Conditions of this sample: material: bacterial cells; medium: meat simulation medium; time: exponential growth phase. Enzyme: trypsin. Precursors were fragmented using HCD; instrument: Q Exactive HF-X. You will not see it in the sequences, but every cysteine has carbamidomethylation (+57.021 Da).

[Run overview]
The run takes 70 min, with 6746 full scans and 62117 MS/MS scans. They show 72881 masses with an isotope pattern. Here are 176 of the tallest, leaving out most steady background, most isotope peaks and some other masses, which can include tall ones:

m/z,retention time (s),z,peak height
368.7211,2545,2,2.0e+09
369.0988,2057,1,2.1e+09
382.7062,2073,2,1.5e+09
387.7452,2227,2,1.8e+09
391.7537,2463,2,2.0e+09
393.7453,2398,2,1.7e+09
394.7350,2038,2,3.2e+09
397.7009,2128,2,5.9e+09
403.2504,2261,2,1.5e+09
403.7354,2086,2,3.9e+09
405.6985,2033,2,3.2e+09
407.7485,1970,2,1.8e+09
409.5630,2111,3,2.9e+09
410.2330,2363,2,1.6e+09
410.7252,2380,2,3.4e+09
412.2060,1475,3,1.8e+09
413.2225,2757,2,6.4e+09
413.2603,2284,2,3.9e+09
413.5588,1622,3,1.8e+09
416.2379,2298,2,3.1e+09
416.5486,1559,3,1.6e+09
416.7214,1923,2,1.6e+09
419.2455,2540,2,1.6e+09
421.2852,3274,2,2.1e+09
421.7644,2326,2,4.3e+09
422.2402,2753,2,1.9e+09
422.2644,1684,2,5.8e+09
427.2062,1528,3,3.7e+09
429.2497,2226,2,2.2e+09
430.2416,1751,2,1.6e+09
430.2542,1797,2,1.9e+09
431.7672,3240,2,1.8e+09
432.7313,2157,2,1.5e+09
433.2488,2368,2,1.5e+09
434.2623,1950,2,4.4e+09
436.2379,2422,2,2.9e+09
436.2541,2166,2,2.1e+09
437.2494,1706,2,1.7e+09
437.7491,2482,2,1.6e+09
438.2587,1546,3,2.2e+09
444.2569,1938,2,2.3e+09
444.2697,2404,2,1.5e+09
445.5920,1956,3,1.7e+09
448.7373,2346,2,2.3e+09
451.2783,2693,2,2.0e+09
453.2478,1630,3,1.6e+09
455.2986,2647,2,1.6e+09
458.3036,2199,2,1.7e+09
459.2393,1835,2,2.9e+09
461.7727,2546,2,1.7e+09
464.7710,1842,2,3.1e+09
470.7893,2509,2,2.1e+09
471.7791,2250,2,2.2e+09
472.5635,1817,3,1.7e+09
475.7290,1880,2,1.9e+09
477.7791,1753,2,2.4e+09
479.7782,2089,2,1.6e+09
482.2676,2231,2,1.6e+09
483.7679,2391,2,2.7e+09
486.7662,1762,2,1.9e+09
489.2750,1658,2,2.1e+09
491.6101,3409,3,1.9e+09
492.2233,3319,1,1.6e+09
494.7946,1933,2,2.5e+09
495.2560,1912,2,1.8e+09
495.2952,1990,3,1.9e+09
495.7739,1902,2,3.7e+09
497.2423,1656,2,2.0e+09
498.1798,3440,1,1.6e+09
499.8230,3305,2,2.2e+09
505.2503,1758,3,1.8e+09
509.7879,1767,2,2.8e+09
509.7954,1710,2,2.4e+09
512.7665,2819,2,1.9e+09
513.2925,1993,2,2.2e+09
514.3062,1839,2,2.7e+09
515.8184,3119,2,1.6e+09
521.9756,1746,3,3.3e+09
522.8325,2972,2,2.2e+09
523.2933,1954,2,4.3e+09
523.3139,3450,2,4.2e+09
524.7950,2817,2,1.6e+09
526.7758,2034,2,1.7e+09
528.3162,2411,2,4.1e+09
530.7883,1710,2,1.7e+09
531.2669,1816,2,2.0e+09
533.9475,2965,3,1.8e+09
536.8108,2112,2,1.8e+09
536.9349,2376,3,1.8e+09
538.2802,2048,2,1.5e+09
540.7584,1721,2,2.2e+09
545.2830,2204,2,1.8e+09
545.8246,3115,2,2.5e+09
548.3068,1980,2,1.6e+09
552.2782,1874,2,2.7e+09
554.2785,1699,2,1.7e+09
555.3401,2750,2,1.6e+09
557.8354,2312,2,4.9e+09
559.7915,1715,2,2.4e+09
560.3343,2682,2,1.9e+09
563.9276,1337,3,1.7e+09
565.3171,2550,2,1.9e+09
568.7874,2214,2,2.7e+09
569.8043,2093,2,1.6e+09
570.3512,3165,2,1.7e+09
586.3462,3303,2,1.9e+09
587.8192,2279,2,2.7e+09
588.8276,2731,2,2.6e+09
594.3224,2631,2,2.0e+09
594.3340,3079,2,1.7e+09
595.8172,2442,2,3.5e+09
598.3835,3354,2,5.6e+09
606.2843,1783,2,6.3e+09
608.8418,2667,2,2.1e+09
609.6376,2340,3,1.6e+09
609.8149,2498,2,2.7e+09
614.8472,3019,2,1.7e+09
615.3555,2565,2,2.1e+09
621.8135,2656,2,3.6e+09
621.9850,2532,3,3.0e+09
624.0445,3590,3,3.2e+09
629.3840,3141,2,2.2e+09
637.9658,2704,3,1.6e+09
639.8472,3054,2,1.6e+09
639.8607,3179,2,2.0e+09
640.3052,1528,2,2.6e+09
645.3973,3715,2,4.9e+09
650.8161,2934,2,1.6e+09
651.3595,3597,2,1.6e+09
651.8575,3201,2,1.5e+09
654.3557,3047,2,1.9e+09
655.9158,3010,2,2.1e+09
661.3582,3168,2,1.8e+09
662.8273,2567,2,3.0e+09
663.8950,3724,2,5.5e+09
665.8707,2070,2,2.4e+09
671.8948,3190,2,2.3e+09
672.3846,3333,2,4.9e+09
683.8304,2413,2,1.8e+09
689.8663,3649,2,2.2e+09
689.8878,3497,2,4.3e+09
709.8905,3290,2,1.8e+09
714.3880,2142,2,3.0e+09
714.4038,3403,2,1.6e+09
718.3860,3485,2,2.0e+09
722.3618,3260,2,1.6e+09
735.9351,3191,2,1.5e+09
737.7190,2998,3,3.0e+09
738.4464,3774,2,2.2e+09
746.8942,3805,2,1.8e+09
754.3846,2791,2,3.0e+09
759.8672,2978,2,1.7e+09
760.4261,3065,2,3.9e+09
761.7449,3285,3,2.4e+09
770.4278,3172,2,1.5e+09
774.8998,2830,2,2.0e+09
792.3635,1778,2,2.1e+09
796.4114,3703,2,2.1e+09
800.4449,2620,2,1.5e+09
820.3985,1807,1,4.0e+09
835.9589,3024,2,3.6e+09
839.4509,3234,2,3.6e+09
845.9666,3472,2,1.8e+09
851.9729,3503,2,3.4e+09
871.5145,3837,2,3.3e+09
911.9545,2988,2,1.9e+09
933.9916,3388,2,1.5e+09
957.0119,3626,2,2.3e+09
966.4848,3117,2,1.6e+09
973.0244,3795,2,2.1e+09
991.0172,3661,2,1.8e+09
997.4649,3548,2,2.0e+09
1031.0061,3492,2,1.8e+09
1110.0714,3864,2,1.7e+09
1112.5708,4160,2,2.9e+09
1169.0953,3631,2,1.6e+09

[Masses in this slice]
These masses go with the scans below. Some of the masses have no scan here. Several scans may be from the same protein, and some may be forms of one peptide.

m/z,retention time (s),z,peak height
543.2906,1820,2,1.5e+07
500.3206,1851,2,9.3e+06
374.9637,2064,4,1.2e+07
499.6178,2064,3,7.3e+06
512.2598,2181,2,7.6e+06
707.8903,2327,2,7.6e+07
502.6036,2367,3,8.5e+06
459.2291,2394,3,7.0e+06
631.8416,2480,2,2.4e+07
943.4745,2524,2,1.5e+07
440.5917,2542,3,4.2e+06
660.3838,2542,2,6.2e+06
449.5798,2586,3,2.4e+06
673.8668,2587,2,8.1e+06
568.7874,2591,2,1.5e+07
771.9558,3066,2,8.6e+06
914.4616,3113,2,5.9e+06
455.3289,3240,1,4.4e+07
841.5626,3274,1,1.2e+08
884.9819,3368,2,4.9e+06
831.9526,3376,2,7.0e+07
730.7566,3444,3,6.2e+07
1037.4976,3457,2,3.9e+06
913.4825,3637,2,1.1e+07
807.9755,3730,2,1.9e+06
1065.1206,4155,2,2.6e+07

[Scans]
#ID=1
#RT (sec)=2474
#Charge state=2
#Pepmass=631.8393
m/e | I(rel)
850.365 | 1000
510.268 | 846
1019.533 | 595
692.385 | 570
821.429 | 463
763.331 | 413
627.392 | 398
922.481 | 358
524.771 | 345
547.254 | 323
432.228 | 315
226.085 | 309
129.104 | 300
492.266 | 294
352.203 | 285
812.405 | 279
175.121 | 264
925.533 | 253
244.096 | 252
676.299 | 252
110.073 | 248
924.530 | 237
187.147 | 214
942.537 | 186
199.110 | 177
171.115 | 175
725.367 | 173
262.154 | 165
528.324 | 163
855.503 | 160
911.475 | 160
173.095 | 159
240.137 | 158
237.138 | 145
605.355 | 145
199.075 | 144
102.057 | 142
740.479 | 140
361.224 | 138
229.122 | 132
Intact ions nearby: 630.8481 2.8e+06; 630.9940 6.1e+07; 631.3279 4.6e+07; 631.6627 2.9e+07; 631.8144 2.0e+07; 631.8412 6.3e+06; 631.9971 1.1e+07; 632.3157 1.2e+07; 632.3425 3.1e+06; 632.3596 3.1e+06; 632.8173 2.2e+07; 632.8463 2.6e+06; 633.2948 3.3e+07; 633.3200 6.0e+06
ID: TIHVSPGNYFK, probability 99%
Protein: Pur operon repressor (CKN69_09135, A0A5F0MVN6)
Ions assigned:
y6: 725.37
y7: 812.41
y8: 911.48
y9++: 524.77
b3: 352.20
b7: 692.39
y1-H2O: 129.10
a2: 187.15
immonium H: 110.07
Probably co-isolated: KALNTVIDSVSSEDQER (3+, m/z 630.99): y1 175.12, y3 432.23, b5 528.32, y4 547.25, b6 627.39, y5 676.30, b7 740.48, y6 763.33, y7 850.37, b8 855.50, b9 942.54

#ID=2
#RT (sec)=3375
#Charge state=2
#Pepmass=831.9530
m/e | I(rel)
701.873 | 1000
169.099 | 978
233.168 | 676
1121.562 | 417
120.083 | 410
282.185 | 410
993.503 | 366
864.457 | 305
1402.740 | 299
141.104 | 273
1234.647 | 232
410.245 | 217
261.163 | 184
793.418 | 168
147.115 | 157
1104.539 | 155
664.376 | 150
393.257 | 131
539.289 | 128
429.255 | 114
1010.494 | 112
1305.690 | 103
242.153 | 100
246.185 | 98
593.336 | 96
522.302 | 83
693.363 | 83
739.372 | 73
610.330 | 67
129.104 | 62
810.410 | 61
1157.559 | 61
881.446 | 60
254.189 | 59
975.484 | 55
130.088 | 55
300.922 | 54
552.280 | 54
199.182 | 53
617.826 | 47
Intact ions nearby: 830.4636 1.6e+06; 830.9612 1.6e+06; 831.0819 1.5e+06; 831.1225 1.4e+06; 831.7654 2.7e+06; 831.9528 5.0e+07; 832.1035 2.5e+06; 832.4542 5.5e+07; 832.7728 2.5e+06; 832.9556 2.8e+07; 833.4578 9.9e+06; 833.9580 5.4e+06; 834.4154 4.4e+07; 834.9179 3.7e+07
ID: FIPAIQEAEAAEFVK, probability 99%
Protein: Pur operon repressor (CKN69_09135, A0A5F0MVN6)
Ions assigned:
y1: 147.12
y2: 246.19
y3: 393.26
y4: 522.30
y5: 593.34
y6: 664.38
y7: 793.42
y8: 864.46
y9: 993.50
y10: 1121.56
y11: 1234.65
y11++: 617.83
y12: 1305.69
y13: 1402.74
y13++: 701.87
b2: 261.16
b4: 429.26
y1-H2O: 129.10
y1-NH3: 130.09
y9-H2O: 975.48
y10-NH3: 1104.54
y10-H2O++: 552.28
y13-NH3++: 693.36
a2: 233.17
int PA-CO: 141.10
int PA: 169.10
int IQ: 242.15
int IPA: 282.19
int PAIQ: 410.25
int PAIQE: 539.29
int PAIQEA: 610.33
immonium F: 120.08

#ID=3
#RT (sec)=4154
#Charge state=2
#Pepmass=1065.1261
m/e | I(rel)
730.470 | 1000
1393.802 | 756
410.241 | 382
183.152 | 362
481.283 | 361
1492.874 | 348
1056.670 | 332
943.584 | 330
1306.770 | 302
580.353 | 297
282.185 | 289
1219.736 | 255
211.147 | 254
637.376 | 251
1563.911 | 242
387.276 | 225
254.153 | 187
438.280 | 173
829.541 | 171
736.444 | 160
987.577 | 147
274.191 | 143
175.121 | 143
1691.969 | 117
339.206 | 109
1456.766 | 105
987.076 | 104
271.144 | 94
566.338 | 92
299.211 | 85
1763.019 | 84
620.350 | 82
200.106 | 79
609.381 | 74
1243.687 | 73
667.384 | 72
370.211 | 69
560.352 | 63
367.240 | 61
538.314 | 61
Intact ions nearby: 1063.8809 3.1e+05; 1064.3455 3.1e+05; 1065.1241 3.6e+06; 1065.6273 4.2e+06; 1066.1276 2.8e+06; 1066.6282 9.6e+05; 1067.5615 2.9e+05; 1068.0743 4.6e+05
ID: GVPIAQAVSSYLNVPFVIVR, probability 99%
Protein: Pur operon repressor (CKN69_09135, A0A5F0MVN6)
Ions assigned:
y1: 175.12
y2: 274.19
y3: 387.28
y6: 730.47
y7: 829.54
y8: 943.58
y9: 1056.67
y10: 1219.74
y11: 1306.77
y12: 1393.80
y13: 1492.87
y14: 1563.91
y15: 1691.97
y16: 1763.02
y18++: 987.08
b3: 254.15
b4: 367.24
b5: 438.28
b6: 566.34
b7: 637.38
b8: 736.44
b7-NH3: 620.35
a7: 609.38
int PI-CO: 183.15
int AQ: 200.11
int PI: 211.15
int AQA: 271.14
int PIA: 282.19
int AQAV: 370.21
int PIAQA: 481.28
int PIAQAV: 580.35
y18++ isotope: 987.58

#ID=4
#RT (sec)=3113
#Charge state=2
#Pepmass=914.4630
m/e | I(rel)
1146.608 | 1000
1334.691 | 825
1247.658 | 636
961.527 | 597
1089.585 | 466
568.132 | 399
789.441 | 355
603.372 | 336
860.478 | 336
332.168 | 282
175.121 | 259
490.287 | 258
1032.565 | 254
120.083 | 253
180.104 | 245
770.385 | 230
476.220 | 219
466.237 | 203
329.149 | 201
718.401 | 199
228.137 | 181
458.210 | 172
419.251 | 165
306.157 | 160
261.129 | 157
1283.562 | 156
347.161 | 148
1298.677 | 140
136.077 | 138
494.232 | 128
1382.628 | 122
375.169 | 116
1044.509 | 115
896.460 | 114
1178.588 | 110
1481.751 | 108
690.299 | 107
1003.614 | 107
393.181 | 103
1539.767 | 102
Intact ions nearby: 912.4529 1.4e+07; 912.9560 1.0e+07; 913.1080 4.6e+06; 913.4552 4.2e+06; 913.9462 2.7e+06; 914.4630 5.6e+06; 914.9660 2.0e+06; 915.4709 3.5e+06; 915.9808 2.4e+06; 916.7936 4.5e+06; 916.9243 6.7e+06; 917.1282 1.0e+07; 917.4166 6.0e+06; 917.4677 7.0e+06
ID: TSTGFSTGGATAADIALMR, probability 99%
Protein: Deoxyribose-phosphate aldolase (deoC, A0A7Z8G608)
Ions assigned:
y1: 175.12
y3: 419.25
y4: 490.29
y5: 603.37
y6: 718.40
y7: 789.44
y8: 860.48
y9: 961.53
y10: 1032.57
y11: 1089.59
y12: 1146.61
y13: 1247.66
y14: 1334.69
y15: 1481.75
b4: 347.16
b5: 494.23
b4-H2O: 329.15
b5-H2O: 476.22
a5: 466.24
int STGF: 393.18
immonium F: 120.08

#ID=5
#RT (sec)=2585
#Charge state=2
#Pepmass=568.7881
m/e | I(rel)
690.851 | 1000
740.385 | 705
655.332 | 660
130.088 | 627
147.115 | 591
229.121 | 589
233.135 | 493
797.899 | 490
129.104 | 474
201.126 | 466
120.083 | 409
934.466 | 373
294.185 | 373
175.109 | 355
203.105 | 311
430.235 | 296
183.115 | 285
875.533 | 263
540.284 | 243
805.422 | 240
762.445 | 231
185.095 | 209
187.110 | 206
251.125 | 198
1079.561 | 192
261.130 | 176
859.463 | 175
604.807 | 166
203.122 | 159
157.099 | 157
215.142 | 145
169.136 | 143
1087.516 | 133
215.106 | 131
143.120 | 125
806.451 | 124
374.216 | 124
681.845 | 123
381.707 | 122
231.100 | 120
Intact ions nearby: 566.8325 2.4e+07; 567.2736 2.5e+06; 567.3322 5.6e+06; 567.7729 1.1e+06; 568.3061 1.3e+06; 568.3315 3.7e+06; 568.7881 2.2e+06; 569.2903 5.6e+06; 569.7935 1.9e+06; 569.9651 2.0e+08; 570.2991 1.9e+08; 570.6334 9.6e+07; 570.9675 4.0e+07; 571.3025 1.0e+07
ID: TTEDVEAMIK, probability 90%
Protein: Deoxyribose-phosphate aldolase (deoC, A0A7Z8G608)
Ions assigned:
y1: 147.12
y7: 805.42
y8: 934.47
b2: 203.11
y1-NH3: 130.09
y3-NH3: 374.22
b2-H2O: 185.10
a2: 175.11

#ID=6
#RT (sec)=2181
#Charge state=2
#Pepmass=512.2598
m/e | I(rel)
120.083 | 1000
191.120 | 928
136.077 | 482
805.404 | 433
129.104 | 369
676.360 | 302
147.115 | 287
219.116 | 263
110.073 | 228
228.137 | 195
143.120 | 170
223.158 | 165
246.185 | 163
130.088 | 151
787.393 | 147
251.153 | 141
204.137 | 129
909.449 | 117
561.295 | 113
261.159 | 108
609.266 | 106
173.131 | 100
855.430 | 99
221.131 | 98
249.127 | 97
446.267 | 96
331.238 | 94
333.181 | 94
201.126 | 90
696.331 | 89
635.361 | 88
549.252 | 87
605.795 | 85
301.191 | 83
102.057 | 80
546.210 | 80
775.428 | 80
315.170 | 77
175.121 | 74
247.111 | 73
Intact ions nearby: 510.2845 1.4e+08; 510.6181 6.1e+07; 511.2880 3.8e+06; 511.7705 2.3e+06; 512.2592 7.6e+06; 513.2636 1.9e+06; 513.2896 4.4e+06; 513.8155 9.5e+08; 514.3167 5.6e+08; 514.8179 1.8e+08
ID: AFETEDAIK, probability 99%
Protein: Deoxyribose-phosphate aldolase (deoC, A0A7Z8G608)
Ions assigned:
y1: 147.12
y3: 331.24
y4: 446.27
y6: 676.36
y7: 805.40
b2: 219.12
y1-H2O: 129.10
y1-NH3: 130.09
y7-H2O: 787.39
a2: 191.12
immonium E: 102.06
immonium F: 120.08

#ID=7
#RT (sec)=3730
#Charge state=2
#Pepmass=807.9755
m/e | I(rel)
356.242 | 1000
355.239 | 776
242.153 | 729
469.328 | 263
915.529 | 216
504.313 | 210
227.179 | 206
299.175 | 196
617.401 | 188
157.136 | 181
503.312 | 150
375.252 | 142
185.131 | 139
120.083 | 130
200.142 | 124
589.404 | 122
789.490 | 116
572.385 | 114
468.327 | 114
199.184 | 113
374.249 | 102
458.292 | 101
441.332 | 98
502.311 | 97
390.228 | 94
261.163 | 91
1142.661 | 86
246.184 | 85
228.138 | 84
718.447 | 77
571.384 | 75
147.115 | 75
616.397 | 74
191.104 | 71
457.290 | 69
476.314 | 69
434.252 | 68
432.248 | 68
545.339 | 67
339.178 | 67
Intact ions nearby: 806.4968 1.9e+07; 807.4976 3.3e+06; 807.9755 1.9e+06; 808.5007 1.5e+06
ID: not identified

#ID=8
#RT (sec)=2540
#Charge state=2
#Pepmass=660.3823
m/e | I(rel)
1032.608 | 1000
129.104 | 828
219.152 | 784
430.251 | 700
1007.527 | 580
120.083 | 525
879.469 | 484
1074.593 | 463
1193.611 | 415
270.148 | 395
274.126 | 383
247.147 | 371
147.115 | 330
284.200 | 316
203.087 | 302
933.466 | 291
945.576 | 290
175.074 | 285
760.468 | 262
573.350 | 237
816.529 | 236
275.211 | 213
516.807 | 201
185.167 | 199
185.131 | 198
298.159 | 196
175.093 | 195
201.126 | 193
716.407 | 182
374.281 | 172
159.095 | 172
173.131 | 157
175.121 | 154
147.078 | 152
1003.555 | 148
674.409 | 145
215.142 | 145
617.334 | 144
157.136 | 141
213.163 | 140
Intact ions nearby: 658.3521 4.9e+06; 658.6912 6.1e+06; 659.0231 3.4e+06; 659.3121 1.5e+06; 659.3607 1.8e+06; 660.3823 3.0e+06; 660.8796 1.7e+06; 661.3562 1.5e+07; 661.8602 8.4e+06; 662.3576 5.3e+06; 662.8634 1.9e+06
ID: SSISEDLTIVKK, probability 99%
Protein: Pur operon repressor (CKN69_09135, A0A5F0MVN6)
Ions assigned:
y1: 147.12
y2: 275.21
y3: 374.28
y7: 816.53
y8: 945.58
y9: 1032.61
y9++: 516.81
y10++: 573.35
b2: 175.07
y1-H2O: 129.10
b3-H2O: 270.15
a2: 147.08
Probably co-isolated: KWQYVEEIAR (2+, m/z 661.36): y1 175.12, y5 617.33, y6 716.41, y7 879.47, y8 1007.53, y9 1193.61

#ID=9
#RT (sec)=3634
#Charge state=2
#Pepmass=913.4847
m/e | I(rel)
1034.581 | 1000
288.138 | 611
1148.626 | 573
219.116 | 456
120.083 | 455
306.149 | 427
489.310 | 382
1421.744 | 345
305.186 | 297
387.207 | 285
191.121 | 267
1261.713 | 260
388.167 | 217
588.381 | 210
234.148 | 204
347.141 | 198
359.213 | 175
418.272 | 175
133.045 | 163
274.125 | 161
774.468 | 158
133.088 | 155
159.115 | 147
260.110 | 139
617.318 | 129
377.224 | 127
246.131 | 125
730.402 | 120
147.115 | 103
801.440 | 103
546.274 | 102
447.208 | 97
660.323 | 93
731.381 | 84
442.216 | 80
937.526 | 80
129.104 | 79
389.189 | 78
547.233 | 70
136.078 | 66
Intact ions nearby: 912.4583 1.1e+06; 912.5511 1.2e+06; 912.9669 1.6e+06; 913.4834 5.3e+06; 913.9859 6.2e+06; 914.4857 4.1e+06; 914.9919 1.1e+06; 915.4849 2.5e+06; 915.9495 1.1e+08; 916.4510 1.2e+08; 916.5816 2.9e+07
ID: FASVCLNPYWVALASK, probability 99%
Protein: Deoxyribose-phosphate aldolase (deoC, A0A7Z8G608)
Ions assigned:
y1: 147.12
y2: 234.15
y3: 305.19
y4: 418.27
y5: 489.31
y6: 588.38
y7: 774.47
y8: 937.53
y9: 1034.58
y10: 1148.63
y11: 1261.71
y12: 1421.74
b2: 219.12
b3: 306.15
y1-H2O: 129.10
b3-H2O: 288.14
b4-H2O: 387.21
b6-H2O: 660.32
a2: 191.12
int CL-CO: 246.13
int VC: 260.11
int CL: 274.13
int SVC: 347.14
int CLN: 388.17
int PYW: 447.21
int PYWVA: 617.32
int PYWVAL: 730.40
immonium F: 120.08
immonium C(cam): 133.05
immonium Y: 136.08

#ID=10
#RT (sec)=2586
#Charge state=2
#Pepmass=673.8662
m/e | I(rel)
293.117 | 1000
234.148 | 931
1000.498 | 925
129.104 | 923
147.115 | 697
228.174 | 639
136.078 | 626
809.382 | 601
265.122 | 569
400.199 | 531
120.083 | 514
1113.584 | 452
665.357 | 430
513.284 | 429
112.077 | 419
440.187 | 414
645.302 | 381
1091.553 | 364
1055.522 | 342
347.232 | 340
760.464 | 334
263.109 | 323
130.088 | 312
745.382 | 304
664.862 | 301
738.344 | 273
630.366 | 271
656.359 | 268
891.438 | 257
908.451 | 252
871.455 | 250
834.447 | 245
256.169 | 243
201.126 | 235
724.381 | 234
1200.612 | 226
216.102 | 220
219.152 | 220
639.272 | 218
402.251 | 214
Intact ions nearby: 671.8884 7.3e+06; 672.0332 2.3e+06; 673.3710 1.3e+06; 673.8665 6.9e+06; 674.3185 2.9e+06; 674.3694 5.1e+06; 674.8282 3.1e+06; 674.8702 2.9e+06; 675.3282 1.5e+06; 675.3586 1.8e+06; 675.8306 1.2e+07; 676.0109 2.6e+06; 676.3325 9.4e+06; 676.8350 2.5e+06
ID: RQDLPGGFELSK, probability 99%
Protein: SDR family oxidoreductase (MX635_09390, A0AAW8RB38)
Ions assigned:
y1: 147.12
y2: 234.15
y3: 347.23
y8: 834.45
b3: 400.20
b4: 513.28
b7: 724.38
b8: 871.46
b9: 1000.50
b10: 1113.58
b11: 1200.61
y1-H2O: 129.10
y1-NH3: 130.09
prec-H2O++: 664.86
prec-NH3++: 665.36
int LS: 201.13
immonium F: 120.08
Probably co-isolated: YEFVAVESM(ox)EK (2+, m/z 674.32): b2 293.12, b3 440.19, y5 639.27, y6 738.34, y7 809.38, y8 908.45, y9 1055.52

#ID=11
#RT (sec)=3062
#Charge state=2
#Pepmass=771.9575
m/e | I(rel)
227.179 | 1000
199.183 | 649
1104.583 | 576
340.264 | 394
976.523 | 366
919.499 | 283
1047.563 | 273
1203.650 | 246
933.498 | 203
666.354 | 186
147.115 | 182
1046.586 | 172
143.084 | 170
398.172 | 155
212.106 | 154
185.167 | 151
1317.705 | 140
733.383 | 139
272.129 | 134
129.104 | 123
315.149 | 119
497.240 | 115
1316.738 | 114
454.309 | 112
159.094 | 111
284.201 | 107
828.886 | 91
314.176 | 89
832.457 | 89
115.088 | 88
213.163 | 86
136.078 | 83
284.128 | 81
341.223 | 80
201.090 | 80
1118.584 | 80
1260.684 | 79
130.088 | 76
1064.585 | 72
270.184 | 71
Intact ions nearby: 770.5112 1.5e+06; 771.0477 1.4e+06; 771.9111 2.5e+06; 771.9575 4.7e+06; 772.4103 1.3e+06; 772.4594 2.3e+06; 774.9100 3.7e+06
ID: IIIVGAGPGVGYEVAK, probability 99%
Protein: SDR family oxidoreductase (MX635_09390, A0AAW8RB38)
Ions assigned:
y1: 147.12
y6: 666.35
y9: 919.50
y10: 976.52
y11: 1047.56
y12: 1104.58
y13: 1203.65
y14: 1316.74
b2: 227.18
b3: 340.26
y1-H2O: 129.10
y1-NH3: 130.09
a2: 199.18
int IV-CO: 185.17
int GPG: 212.11
int IV: 213.16
int IVG: 270.18
int IVGA: 341.22
immonium Y: 136.08

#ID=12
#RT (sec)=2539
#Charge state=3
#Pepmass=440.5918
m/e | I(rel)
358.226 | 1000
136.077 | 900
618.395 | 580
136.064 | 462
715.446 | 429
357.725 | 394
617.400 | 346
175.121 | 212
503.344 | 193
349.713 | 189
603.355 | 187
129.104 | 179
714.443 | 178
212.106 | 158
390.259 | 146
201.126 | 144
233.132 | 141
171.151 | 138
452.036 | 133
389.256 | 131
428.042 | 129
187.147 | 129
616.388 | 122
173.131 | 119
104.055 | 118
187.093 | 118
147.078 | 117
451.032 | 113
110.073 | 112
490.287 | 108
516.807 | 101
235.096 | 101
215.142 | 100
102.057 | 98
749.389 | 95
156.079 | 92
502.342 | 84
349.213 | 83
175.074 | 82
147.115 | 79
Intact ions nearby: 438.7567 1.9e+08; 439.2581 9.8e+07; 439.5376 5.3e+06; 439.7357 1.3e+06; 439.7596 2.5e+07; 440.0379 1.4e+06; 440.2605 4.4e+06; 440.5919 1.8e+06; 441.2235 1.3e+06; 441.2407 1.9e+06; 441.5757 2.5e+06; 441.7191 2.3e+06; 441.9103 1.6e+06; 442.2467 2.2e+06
The same neutral mass as scan 8, in a different charge state and at about the same time. The peaks in common include scan 8's b2, y1 and y9++.
ID: SSISEDLTIVKK, probability 90%
Protein: Pur operon repressor (CKN69_09135, A0A5F0MVN6)
Ions assigned:
y1: 147.12
y9++: 516.81
b2: 175.07
a2: 147.08

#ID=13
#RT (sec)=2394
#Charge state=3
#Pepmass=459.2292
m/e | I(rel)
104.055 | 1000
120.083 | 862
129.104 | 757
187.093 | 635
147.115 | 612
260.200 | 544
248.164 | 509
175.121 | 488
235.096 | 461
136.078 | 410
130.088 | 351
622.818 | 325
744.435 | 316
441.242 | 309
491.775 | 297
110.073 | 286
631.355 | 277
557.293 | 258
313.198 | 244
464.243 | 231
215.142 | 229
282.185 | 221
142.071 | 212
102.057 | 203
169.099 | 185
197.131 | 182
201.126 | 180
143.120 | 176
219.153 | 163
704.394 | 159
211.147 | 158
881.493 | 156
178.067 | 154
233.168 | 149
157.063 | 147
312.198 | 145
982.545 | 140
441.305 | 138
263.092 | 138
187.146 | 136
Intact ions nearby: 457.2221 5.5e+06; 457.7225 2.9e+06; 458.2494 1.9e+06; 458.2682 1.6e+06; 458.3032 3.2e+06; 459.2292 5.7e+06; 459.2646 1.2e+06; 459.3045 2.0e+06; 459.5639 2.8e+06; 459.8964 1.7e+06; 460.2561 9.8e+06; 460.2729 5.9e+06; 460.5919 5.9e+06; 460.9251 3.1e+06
ID: MMMTHLNQELK, probability 99%
Protein: SDR family oxidoreductase (MX635_09390, A0AAW8RB38)
Ions assigned:
y1: 147.12
y2: 260.20
y5: 631.36
y6: 744.44
y7: 881.49
y8: 982.55
y8++: 491.78
y9++: 557.29
y10++: 622.82
b2: 263.09
y1-H2O: 129.10
y1-NH3: 130.09
a2: 235.10
immonium E: 102.06
immonium M: 104.06
immonium H: 110.07

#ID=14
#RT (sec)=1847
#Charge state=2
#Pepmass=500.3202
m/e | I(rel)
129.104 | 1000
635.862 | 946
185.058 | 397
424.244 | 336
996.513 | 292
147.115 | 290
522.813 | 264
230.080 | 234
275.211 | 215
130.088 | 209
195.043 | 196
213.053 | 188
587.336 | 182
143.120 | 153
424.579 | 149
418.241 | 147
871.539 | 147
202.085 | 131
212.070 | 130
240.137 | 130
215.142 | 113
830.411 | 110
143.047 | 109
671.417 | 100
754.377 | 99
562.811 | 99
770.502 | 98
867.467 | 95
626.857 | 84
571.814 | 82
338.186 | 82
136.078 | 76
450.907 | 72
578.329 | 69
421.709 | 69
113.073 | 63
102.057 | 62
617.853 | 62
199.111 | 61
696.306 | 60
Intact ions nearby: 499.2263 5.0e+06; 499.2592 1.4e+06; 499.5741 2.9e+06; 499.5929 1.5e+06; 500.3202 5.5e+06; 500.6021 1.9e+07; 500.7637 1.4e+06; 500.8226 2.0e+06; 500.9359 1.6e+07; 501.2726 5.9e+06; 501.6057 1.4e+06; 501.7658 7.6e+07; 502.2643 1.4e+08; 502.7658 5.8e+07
ID: KTVGPTIGVK, probability 90%
Protein: Deoxyribose-phosphate aldolase (deoC, A0A7Z8G608)
Ions assigned:
y1: 147.12
y7: 671.42
y9: 871.54
y1-NH3: 130.09

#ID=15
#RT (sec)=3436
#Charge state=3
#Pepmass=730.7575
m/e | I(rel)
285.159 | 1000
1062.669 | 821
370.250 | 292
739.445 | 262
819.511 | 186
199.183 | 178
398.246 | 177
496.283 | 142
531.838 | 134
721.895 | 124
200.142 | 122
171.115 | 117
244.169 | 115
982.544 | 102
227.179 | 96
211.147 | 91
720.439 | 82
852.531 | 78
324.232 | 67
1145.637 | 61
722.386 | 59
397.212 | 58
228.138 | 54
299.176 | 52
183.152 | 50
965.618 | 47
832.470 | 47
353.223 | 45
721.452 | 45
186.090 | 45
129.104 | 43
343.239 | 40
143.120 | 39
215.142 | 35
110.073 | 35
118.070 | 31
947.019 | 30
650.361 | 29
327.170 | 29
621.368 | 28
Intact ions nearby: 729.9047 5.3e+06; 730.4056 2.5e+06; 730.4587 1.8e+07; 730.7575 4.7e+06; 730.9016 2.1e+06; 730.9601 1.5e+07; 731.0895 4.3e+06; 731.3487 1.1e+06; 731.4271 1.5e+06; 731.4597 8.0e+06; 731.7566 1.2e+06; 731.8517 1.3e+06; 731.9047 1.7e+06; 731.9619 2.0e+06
ID: IIATQYLNKPIDAVMTVATK, probability 90%
Protein: Pur operon repressor (CKN69_09135, A0A5F0MVN6)
Ions assigned:
y6: 650.36
y11: 1145.64
y15++: 832.47
y17++: 947.02
y18++: 982.54
b2: 227.18
y1-H2O: 129.10
a2: 199.18

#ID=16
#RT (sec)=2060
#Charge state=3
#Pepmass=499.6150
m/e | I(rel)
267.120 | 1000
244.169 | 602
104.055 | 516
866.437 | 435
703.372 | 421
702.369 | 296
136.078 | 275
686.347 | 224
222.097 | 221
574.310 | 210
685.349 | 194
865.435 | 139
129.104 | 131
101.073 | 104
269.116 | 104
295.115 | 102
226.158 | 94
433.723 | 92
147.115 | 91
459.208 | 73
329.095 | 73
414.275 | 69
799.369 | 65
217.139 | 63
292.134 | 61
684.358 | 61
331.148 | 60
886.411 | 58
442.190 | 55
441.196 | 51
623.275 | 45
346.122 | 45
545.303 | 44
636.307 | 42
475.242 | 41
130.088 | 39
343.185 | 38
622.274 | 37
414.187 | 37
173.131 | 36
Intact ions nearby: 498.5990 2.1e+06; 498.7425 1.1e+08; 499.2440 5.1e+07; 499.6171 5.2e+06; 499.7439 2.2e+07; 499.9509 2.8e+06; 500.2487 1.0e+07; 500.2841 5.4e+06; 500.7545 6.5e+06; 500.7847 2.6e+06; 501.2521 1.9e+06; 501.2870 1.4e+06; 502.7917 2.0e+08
ID: MIDHTLLKPEATK, probability 60%
Protein: Deoxyribose-phosphate aldolase (deoC, A0A7Z8G608), if the peptide is right
Ions assigned:
y1: 147.12
y5: 545.30
y1-NH3: 130.09
a2: 217.14
immonium M: 104.06

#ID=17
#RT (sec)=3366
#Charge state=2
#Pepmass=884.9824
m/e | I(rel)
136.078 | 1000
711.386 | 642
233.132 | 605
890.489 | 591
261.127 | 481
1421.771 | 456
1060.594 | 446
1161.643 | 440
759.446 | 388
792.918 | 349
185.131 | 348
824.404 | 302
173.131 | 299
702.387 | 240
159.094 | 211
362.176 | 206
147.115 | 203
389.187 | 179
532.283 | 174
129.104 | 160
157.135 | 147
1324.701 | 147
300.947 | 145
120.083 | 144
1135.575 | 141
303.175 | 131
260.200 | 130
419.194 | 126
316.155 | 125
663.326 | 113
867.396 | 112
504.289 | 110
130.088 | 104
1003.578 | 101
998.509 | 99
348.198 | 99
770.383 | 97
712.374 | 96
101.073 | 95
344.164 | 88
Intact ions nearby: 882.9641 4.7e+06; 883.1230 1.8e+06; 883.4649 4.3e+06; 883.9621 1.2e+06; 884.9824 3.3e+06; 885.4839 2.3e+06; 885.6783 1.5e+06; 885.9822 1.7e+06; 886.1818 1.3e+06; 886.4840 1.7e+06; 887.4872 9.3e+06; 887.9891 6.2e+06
ID: IAYPYTGIMGTAQAALK, probability 99%
Protein: SDR family oxidoreductase (MX635_09390, A0AAW8RB38)
Ions assigned:
y1: 147.12
y2: 260.20
y8: 759.45
y9: 890.49
y10: 1003.58
y11: 1060.59
y12: 1161.64
y13: 1324.70
y14: 1421.77
y14++: 711.39
y15++: 792.92
b2: 185.13
b3: 348.20
y1-H2O: 129.10
y1-NH3: 130.09
y14-H2O++: 702.39
a2: 157.14
int YP-CO: 233.13
int YP: 261.13
int PYT-H2O: 344.16
int PYT: 362.18
int PYTGI: 532.28
int PYTGIM: 663.33
immonium Q: 101.07
immonium Y: 136.08

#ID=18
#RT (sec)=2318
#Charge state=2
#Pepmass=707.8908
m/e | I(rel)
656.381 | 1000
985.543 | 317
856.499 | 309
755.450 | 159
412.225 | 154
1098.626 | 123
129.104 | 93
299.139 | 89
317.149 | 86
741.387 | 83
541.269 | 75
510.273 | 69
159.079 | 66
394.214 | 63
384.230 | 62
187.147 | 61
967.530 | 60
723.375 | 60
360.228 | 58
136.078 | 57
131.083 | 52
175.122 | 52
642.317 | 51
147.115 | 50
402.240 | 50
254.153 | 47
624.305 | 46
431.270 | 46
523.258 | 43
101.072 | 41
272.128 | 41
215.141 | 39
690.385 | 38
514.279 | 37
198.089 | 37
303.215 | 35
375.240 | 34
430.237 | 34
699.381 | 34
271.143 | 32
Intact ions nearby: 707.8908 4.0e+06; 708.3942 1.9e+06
ID: GTGTLETVPGAAGGVK, probability 99%
Protein: Pur operon repressor (CKN69_09135, A0A5F0MVN6)
Ions assigned:
y1: 147.12
y4: 360.23
y5: 431.27
y8: 656.38
y9: 755.45
y10: 856.50
y11: 985.54
y12: 1098.63
b2: 159.08
b4: 317.15
b5: 430.24
y1-H2O: 129.10
y11-H2O: 967.53
b3-H2O: 198.09
b4-H2O: 299.14
b5-H2O: 412.23
b6-H2O: 541.27
b7-H2O: 642.32
b8-H2O: 741.39
a2: 131.08
a5: 402.24
prec-NH3++: 699.38
int TL-CO: 187.15
int TL: 215.14
int VPG: 254.15

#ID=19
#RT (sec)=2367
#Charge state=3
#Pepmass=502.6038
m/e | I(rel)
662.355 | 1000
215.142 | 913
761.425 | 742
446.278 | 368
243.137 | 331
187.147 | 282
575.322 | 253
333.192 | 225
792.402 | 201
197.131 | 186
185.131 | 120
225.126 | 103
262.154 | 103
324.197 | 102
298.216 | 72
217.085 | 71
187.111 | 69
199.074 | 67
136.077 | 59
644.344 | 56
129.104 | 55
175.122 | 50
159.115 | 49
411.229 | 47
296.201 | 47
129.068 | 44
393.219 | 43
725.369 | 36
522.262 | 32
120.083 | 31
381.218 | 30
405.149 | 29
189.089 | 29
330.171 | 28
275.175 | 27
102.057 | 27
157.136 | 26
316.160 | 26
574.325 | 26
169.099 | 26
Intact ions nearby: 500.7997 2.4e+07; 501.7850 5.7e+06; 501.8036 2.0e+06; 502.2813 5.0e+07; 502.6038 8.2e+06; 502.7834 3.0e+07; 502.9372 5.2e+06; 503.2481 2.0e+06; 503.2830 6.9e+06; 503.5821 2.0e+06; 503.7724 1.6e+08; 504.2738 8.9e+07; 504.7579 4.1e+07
ID: DKTIHVSPGNYFK, probability 60%
Protein: Pur operon repressor (CKN69_09135, A0A5F0MVN6), if the peptide is right
Ions assigned:
y6: 725.37
immonium F: 120.08
immonium Y: 136.08

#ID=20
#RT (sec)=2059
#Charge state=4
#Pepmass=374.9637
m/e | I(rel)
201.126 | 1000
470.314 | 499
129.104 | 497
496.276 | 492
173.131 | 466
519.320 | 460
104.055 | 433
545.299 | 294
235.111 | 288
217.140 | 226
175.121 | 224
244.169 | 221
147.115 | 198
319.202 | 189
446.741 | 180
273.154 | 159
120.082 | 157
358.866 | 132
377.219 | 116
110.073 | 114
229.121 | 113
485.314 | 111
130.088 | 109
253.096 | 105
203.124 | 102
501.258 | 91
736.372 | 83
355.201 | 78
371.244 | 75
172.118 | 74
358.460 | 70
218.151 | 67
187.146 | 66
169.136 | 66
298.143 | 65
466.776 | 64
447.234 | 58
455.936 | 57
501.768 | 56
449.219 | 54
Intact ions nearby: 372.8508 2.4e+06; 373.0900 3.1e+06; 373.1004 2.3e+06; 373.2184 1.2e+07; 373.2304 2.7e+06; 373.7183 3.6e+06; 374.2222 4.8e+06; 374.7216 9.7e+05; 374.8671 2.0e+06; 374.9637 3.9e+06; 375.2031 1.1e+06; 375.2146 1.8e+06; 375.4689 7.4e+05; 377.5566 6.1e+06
ID: MIDHTLLKPEATK, probability 90%
Protein: Deoxyribose-phosphate aldolase (deoC, A0A7Z8G608)
Ions assigned:
y1: 147.12
y3: 319.20
y5: 545.30
y5++: 273.15
y12+++: 455.94
y1-H2O: 129.10
y1-NH3: 130.09
a2: 217.14
int PEA: 298.14
int KPE: 355.20
immonium M: 104.06
immonium H: 110.07

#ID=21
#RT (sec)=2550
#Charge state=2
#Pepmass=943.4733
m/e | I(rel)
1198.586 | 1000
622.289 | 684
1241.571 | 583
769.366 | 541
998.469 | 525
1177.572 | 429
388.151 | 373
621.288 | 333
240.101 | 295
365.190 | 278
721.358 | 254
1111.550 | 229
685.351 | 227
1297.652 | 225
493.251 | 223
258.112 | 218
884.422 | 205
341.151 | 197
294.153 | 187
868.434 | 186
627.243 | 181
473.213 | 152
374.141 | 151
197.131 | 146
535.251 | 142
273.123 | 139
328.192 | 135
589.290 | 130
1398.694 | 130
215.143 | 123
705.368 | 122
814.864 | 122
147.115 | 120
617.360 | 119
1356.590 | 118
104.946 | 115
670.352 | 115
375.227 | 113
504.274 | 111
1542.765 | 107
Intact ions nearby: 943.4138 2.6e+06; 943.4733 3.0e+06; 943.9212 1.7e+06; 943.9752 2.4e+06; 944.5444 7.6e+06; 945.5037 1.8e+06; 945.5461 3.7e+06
ID: ITEGSTVSINYVSGSSER, probability 99%
Protein: Pur operon repressor (CKN69_09135, A0A5F0MVN6)
Ions assigned:
y5: 535.25
y6: 622.29
y7: 721.36
y8: 884.42
y9: 998.47
y10: 1111.55
y11: 1198.59
y12: 1297.65
y13: 1398.69
y15: 1542.77
b2: 215.14
b6: 589.29
b2-H2O: 197.13
b7-H2O: 670.35

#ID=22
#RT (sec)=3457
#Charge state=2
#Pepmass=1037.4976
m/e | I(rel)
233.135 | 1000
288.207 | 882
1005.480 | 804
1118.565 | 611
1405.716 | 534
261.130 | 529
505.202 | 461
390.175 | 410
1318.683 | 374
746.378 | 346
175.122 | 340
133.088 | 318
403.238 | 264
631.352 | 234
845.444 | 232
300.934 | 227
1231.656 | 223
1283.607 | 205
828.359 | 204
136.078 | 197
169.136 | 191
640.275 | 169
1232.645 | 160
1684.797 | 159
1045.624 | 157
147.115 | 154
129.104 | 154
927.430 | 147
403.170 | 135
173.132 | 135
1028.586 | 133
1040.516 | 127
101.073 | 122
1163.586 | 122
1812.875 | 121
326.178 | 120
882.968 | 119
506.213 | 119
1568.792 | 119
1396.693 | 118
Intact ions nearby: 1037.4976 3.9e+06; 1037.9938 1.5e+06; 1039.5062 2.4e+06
ID: M(ox)IEDYSSLLCVDEVDIR at M+1, probability 99%
Protein: Pur operon repressor (CKN69_09135, A0A5F0MVN6)
Ions assigned:
y1: 175.12
y2: 288.21
y3: 403.24
y5: 631.35
y6: 746.38
y7: 845.44
y8: 1005.48
y9: 1118.57
y10: 1231.66
y11: 1318.68
y12: 1405.72
y13: 1568.79
y15: 1812.88
b2: 261.13
b3: 390.18
b4: 505.20
b3-CH4SO: 326.18
a2: 233.14
immonium Y: 136.08

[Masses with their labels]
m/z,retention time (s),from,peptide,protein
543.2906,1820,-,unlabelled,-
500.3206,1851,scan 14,KTVGPTIGVK,deoC
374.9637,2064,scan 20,MIDHTLLKPEATK,deoC
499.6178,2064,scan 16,MIDHTLLKPEATK (uncertain),"deoC, if the peptide is right"
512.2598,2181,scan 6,AFETEDAIK,deoC
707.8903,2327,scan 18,GTGTLETVPGAAGGVK,Pur operon repressor (A0A5F0MVN6)
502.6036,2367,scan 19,DKTIHVSPGNYFK (uncertain),"Pur operon repressor (A0A5F0MVN6), if the peptide is right"
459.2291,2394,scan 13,MMMTHLNQELK,SDR family oxidoreductase (A0AAW8RB38)
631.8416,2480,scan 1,TIHVSPGNYFK,Pur operon repressor (A0A5F0MVN6)
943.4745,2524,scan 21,ITEGSTVSINYVSGSSER,Pur operon repressor (A0A5F0MVN6)
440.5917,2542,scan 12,SSISEDLTIVKK,Pur operon repressor (A0A5F0MVN6)
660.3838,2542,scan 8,SSISEDLTIVKK,Pur operon repressor (A0A5F0MVN6)
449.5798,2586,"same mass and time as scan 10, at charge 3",RQDLPGGFELSK,SDR family oxidoreductase (A0AAW8RB38)
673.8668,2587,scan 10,RQDLPGGFELSK,SDR family oxidoreductase (A0AAW8RB38)
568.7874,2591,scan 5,TTEDVEAMIK,deoC
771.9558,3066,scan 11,IIIVGAGPGVGYEVAK,SDR family oxidoreductase (A0AAW8RB38)
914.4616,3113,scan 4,TSTGFSTGGATAADIALMR,deoC
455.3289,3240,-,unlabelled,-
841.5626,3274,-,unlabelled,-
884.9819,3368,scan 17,IAYPYTGIMGTAQAALK,SDR family oxidoreductase (A0AAW8RB38)
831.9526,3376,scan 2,FIPAIQEAEAAEFVK,Pur operon repressor (A0A5F0MVN6)
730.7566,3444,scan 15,IIATQYLNKPIDAVMTVATK,Pur operon repressor (A0A5F0MVN6)
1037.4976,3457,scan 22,M(ox)IEDYSSLLCVDEVDIR at M+1,Pur operon repressor (A0A5F0MVN6)
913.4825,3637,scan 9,FASVCLNPYWVALASK,deoC
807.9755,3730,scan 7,unlabelled,-
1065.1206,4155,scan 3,GVPIAQAVSSYLNVPFVIVR,Pur operon repressor (A0A5F0MVN6)

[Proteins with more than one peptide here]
- Scans 1, 2, 3, 8, 12, 15, 18, 21 and 22: 8 peptides of Pur operon repressor (CKN69_09135, A0A5F0MVN6). These scans cover residues 38-49, 55-85, 121-160, 165-182, 242-258 and 261-271 of its 271 residues. Scan 19 may belong here too.
- Scans 4, 5, 6, 9, 14 and 20: 6 peptides of Deoxyribose-phosphate aldolase (deoC, A0A7Z8G608). These scans cover residues 6-18, 33-48, 74-82, 153-181 and 188-197 of its 223 residues. Scan 16 may belong here too.
- Scans 10, 11, 13 and 17: 4 peptides of SDR family oxidoreductase (MX635_09390, A0AAW8RB38). These scans cover residues 5-20, 145-172 and 198-209 of its 239 residues.